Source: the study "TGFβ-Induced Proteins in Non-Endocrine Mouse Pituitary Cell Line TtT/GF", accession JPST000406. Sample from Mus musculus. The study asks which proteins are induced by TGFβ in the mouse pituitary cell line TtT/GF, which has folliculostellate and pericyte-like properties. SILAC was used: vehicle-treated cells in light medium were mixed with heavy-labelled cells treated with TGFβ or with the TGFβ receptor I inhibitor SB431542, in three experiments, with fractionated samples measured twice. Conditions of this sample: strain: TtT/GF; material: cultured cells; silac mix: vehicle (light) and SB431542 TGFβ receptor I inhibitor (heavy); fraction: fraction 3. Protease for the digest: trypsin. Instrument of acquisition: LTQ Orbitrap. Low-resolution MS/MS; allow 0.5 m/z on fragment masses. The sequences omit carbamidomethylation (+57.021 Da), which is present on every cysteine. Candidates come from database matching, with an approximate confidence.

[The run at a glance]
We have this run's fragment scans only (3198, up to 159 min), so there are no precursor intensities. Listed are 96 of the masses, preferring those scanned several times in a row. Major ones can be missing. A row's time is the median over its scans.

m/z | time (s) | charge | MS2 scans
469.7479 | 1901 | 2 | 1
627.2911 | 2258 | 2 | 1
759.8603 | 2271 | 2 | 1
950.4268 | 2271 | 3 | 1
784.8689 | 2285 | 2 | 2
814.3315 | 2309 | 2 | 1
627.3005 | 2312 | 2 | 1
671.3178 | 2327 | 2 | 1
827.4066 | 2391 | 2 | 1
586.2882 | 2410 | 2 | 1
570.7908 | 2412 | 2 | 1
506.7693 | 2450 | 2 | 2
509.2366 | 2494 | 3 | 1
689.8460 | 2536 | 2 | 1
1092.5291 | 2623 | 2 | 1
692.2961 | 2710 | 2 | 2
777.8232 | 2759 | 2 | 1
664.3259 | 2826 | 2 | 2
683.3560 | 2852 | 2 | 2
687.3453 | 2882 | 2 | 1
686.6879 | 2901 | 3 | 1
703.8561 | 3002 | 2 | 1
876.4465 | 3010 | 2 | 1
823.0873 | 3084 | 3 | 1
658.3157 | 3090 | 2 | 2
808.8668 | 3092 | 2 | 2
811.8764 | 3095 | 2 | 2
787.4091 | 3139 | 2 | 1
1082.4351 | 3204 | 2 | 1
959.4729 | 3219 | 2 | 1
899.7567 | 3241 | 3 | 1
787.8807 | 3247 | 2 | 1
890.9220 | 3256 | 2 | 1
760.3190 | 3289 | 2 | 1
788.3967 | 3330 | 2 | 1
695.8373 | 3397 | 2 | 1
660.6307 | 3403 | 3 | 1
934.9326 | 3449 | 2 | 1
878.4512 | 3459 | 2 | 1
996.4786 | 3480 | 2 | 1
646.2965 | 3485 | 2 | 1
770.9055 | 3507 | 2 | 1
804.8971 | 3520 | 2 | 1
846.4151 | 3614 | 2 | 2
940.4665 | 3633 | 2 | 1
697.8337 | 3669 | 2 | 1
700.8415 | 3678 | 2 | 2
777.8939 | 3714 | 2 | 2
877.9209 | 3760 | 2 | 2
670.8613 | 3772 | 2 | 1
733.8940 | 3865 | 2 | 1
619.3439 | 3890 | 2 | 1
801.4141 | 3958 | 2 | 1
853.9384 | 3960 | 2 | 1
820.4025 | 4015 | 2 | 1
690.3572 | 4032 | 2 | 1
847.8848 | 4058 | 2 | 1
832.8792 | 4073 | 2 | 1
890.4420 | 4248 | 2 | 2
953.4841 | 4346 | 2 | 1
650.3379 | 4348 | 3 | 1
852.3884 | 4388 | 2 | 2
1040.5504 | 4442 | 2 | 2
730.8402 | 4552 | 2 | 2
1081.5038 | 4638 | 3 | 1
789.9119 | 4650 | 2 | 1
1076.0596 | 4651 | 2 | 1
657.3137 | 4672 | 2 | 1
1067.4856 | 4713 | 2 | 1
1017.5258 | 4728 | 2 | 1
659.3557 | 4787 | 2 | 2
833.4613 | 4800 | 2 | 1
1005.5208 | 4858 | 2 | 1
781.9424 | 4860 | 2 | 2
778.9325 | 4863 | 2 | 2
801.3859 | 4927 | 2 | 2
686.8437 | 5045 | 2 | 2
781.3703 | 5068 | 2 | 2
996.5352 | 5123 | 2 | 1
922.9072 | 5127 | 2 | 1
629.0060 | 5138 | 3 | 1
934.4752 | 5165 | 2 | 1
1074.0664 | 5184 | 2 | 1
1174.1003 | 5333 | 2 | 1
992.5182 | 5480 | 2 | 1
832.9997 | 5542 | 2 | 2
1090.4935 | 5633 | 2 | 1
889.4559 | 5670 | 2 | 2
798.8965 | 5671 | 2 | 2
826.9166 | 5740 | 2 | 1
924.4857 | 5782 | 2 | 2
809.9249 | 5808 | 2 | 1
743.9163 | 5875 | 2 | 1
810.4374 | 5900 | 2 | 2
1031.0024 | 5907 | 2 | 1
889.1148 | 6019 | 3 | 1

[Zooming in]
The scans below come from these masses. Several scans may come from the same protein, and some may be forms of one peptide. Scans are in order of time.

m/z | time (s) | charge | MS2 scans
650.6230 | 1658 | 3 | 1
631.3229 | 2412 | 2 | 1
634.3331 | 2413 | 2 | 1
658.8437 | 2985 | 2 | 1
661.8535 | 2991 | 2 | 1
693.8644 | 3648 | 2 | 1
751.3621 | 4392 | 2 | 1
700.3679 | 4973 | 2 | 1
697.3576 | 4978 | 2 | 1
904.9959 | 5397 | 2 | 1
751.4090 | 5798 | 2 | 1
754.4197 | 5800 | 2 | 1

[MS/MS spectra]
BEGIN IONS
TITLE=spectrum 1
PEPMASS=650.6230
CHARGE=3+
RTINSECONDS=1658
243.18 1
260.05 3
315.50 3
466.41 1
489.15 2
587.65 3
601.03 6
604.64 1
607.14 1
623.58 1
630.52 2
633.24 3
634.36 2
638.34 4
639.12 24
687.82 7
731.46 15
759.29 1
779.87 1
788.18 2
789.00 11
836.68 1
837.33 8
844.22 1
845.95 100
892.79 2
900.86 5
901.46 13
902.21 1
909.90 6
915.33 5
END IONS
Matched peaks: 260.05 b2+, 315.50 y2+, 489.15 b4+, 687.82 y12++, 731.46 y13++, 789.00 y14++, 845.95 y15++, 900.86 y16-H2O++, 909.90 y16++
Assignment: MQNDSAENETAEGEEK[Label:13C(6)]R[Label:13C(6)], probability 0.99

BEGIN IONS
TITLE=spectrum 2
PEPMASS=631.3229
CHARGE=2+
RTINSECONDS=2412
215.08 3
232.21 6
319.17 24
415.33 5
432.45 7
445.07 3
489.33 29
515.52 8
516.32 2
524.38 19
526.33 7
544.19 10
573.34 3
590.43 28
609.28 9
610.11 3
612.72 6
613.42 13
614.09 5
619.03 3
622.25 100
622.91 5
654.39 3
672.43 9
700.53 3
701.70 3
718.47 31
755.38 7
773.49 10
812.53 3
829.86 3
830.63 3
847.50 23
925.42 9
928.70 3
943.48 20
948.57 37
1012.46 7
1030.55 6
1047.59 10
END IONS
Matched peaks: 215.08 b2+, 232.21 y2+, 319.17 y3+, 432.45 y4+, 489.33 y5+, 515.52 y10-H2O++, 524.38 y10++, 526.33 b5-H2O+, 544.19 b5+, 573.34 y6-NH3+, 590.43 y6+, 622.25 p-H2O++, 654.39 b6-H2O+, 672.43 b6+, 700.53 y7-H2O+, 718.47 y7+, 755.38 b7-H2O+, 773.49 b7+, 812.53 b8-H2O+, 847.50 y8+, 925.42 b9-H2O+, 943.48 b9+, 948.57 y9+, 1047.59 y10+
Assignment: VDVTEQTGLSGR, probability 0.99

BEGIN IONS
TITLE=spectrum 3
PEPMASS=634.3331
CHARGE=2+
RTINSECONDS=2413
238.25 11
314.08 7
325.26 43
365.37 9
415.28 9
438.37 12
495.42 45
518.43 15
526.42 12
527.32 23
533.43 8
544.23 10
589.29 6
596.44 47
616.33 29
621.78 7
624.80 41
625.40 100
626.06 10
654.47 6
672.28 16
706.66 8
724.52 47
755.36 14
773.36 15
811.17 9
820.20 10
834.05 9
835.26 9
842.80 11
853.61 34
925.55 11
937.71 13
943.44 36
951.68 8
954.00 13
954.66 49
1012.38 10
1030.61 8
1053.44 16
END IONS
Relative to scan 2, this peptide measures about 6.02 Da heavier. Recurring here: scan 2's b5+, b6+, b7+ and b9+. Moved by the same mass: that scan's y2+ to 238.25, y3+ to 325.26, y4+ to 438.37, y5+ to 495.42, y6+ to 596.44.
Matched peaks: 238.25 y2+, 314.08 b3+, 325.26 y3+, 415.28 b4+, 438.37 y4+, 495.42 y5+, 518.43 y10-H2O++, 526.42 b5-H2O+, 527.32 y10++ or b5-NH3+, 544.23 b5+, 596.44 y6+, 625.40 p-H2O++, 654.47 b6-H2O+, 672.28 b6+, 706.66 y7-H2O+, 724.52 y7+, 755.36 b7-H2O+, 773.36 b7+, 853.61 y8+, 925.55 b9-H2O+, 943.44 b9+, 954.66 y9+, 1030.61 b10+, 1053.44 y10+
Assignment: VDVTEQTGLSGR[Label:13C(6)], probability 0.99

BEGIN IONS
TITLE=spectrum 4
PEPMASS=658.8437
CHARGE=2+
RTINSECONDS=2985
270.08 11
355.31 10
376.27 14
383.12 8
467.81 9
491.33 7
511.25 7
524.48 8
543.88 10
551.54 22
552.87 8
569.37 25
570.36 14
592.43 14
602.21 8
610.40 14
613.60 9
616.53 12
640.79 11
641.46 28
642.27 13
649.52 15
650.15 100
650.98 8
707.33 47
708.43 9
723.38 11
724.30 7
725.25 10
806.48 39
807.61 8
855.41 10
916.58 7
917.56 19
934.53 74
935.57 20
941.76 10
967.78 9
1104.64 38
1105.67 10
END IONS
Matched peaks: 355.31 a4+, 376.27 y4+, 467.81 y9++, 491.33 y5+, 511.25 b5+, 524.48 y10++, 543.88 y11-H2O++, 552.87 y11++, 592.43 y6+ or b6-H2O+, 610.40 b6+, 650.15 p-H2O++, 707.33 y7+, 806.48 y8+, 807.61 y8+ isotope, 916.58 y9-H2O+, 917.56 y9-NH3+, 934.53 y9+, 935.57 y9+ isotope, 1104.64 y11+, 1105.67 y11+ isotope
Assignment: VLGIQVDTDGSGR, probability 0.99

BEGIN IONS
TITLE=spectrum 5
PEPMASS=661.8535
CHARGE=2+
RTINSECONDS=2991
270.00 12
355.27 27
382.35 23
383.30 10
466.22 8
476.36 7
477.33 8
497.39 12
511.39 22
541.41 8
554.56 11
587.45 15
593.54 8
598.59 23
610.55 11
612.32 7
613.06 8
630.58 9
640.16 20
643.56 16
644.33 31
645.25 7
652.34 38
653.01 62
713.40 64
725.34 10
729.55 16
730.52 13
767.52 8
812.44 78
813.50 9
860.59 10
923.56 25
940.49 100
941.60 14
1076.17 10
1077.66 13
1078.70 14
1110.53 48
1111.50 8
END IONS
Relative to scan 4, the neutral mass is about 6.02 Da heavier. Shared peaks include that scan's b5+ and b6+. Shifted by that mass: scan 4's y4+ to 382.35, y5+ to 497.39, y7+ to 713.40, y8+ to 812.44, y9+ to 940.49.
Matched peaks: 355.27 a4+, 382.35 y4+, 497.39 y5+, 511.39 b5+, 593.54 b6-NH3+, 598.59 y6+, 610.55 b6+, 612.32 y12++, 653.01 p-H2O++, 713.40 y7+, 725.34 b7+, 812.44 y8+, 813.50 y8+ isotope, 923.56 b9-H2O+ or y9-NH3+, 940.49 y9+, 1110.53 y11+, 1111.50 y11+ isotope
Assignment: VLGIQVDTDGSGR[Label:13C(6)], probability 0.99

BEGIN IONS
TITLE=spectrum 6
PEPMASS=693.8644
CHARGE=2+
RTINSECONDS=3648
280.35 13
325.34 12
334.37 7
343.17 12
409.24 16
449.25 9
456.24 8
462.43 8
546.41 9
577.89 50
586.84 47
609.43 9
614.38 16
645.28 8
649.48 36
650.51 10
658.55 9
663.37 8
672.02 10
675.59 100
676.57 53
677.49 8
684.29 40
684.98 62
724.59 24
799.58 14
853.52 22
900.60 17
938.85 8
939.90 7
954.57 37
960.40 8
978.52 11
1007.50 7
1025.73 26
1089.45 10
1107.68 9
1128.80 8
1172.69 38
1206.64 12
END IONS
Matched peaks: 280.35 y2+, 334.37 a3+, 409.24 y3+, 577.89 y10-H2O++, 586.84 y10++, 609.43 y5+, 663.37 b6+, 684.98 p-H2O++, 724.59 y6+, 853.52 y7+, 954.57 y8+, 978.52 b9+, 1007.50 y9-H2O+, 1025.73 y9+, 1107.68 b10+, 1172.69 y10+, 1206.64 b11+
Assignment: TLFATEDSLEVR[Label:13C(6)], probability 0.99

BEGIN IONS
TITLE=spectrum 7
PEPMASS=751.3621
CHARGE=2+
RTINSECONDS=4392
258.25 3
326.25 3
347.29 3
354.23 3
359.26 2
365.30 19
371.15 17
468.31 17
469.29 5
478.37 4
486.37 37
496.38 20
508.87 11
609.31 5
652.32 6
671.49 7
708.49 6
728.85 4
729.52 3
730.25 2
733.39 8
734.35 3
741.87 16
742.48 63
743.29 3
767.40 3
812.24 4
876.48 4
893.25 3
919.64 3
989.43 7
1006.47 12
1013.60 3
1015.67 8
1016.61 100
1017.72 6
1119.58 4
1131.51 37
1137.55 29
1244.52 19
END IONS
Matched peaks: 258.25 b2+, 347.29 y3-H2O+, 365.30 y3+, 371.15 b3+, 468.31 b4-H2O+, 469.29 b4-H2O+ isotope, 478.37 y4-H2O+, 486.37 b4+, 496.38 y4+, 508.87 y8++, 609.31 y5+, 671.49 y11++, 742.48 p-H2O++, 893.25 b7+, 919.64 y7+, 1006.47 b8+, 1016.61 y8+, 1017.72 y8+ isotope, 1119.58 b9-H2O+, 1131.51 y9+, 1137.55 b9+, 1244.52 y10+
Assignment: CPLDPYFIMPDK[Label:13C(6)], probability 0.99

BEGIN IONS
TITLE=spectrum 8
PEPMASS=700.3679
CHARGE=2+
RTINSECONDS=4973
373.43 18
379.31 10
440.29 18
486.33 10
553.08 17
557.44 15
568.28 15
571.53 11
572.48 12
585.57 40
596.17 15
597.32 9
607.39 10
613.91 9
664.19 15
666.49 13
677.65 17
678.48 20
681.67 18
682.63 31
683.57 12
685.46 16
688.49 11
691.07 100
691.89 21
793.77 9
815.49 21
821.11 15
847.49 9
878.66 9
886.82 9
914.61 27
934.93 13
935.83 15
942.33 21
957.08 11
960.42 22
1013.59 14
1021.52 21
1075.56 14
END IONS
Matched peaks: 440.29 y4+, 486.33 b5+, 585.57 b6+, 691.07 p-H2O++, 815.49 y7+, 847.49 b8+, 914.61 y8+, 960.42 b9+, 1013.59 y9+, 1075.56 b10+
Assignment: TADVVVMMLDATK[Label:13C(6)], probability 0.99

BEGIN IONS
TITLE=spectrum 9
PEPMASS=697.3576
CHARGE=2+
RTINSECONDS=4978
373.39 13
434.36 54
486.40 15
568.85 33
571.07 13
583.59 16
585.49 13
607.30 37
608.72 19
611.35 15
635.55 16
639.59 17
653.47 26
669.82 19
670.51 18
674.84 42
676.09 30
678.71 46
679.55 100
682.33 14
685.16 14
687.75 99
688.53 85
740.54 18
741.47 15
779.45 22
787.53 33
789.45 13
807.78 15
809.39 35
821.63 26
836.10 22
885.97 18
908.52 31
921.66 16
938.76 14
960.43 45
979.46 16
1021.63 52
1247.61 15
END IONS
Compared with scan 8, the neutral mass is about 6.02 Da lighter. Recurring here: that scan's b5+, b6+ and b9+. Shifted by that mass: that scan's y4+ to 434.36, y7+ to 809.39, y8+ to 908.52.
Matched peaks: 434.36 y4+, 486.40 b5+, 585.49 b6+, 611.35 y11++, 678.71 y6+, 809.39 y7+, 908.52 y8+, 960.43 b9+, 1247.61 b12+
Assignment: TADVVVMMLDATK, probability 0.99

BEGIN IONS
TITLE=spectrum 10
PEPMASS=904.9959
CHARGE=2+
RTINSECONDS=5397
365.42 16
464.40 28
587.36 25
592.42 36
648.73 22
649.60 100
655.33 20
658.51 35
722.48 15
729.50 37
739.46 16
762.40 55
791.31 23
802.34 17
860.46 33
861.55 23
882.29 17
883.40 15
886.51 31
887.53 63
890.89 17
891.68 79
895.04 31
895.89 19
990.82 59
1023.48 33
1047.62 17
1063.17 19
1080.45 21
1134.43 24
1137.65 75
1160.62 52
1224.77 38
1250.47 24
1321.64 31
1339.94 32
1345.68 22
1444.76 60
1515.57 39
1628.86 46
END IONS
Matched peaks: 365.42 y3+, 464.40 y4+, 592.42 y5+, 649.60 y6+, 655.33 b6-NH3+, 762.40 y7+, 791.31 a7+, 802.34 b7-NH3+, 891.68 y8+, 990.82 y9+, 1047.62 b9+, 1137.65 y10+, 1160.62 b10+, 1224.77 y11+, 1339.94 y12+, 1345.68 b12+, 1444.76 b13+, 1515.57 b14+, 1628.86 b15+
Assignment: LENIDSFVELGQVALR[Label:13C(6)], probability 0.99

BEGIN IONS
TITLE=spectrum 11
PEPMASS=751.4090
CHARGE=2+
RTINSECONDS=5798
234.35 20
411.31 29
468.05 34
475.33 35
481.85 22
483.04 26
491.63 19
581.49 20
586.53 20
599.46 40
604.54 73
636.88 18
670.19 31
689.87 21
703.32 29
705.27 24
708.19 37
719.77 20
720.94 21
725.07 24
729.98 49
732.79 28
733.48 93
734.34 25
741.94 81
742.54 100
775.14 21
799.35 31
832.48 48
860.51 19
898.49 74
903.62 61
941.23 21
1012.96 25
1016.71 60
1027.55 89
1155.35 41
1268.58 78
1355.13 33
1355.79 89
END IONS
Matched peaks: 234.35 y2+, 475.33 y4+, 581.49 b6-H2O+, 599.46 b6+, 604.54 y5+, 670.19 b7+, 703.32 y6+, 742.54 p-H2O++, 799.35 b8+, 832.48 y7+, 898.49 b9+, 903.62 y8+, 1016.71 y9+, 1027.55 b10+, 1268.58 b12+, 1355.79 b13+
Assignment: DVLSALAEVEQLSK, probability 0.99

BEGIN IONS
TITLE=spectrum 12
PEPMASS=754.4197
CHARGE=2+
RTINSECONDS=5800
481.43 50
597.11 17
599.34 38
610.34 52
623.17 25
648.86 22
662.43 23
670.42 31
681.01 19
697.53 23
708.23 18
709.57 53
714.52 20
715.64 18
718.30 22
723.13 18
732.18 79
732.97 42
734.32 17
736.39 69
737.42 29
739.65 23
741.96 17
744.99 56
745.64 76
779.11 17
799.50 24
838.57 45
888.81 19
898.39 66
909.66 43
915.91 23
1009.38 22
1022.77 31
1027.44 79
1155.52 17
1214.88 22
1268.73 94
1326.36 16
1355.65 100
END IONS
Against scan 11, this peptide measures about 6.02 Da heavier. Recurring here: scan 11's b6+, b7+, b8+, b9+, b10+, b12+ and b13+. Shifted by that mass: that scan's y4+ to 481.43, y5+ to 610.34, y6+ to 709.57, y7+ to 838.57, y8+ to 909.66.
Matched peaks: 481.43 y4+, 599.34 b6+, 610.34 y5+, 670.42 b7+, 709.57 y6+, 745.64 p-H2O++, 799.50 b8+, 838.57 y7+, 898.39 b9+, 909.66 y8+, 1022.77 y9+, 1027.44 b10+, 1155.52 b11+, 1268.73 b12+, 1355.65 b13+
Assignment: DVLSALAEVEQLSK[Label:13C(6)], probability 0.99

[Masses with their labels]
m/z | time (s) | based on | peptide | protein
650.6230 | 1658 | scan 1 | MQNDSAENETAEGEEK[Label:13C(6)]R[Label:13C(6)] | Cald1
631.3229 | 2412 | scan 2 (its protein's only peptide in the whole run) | VDVTEQTGLSGR | Tmx1 (rests on one peptide)
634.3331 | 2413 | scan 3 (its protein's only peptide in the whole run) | VDVTEQTGLSGR[Label:13C(6)] | Tmx1 (rests on one peptide)
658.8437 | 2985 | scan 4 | VLGIQVDTDGSGR | Mcm5
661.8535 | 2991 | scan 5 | VLGIQVDTDGSGR[Label:13C(6)] | Mcm5
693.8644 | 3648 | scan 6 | TLFATEDSLEVR[Label:13C(6)] | Myo1c
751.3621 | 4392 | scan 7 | CPLDPYFIMPDK[Label:13C(6)] | Mcm5
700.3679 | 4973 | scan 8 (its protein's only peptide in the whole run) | TADVVVMMLDATK[Label:13C(6)] | Drg2 (rests on one peptide)
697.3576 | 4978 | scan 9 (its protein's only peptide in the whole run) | TADVVVMMLDATK | Drg2 (rests on one peptide)
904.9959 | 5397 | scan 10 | LENIDSFVELGQVALR[Label:13C(6)] | Ncstn
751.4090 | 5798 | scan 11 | DVLSALAEVEQLSK | Lamb1
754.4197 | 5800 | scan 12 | DVLSALAEVEQLSK[Label:13C(6)] | Lamb1

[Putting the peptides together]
- Scans 4, 5 and 7: 2 peptides of DNA replication licensing factor MCM5 (Mcm5, P49718). These scans cover residues 207-218 and 296-308 of its 734 residues.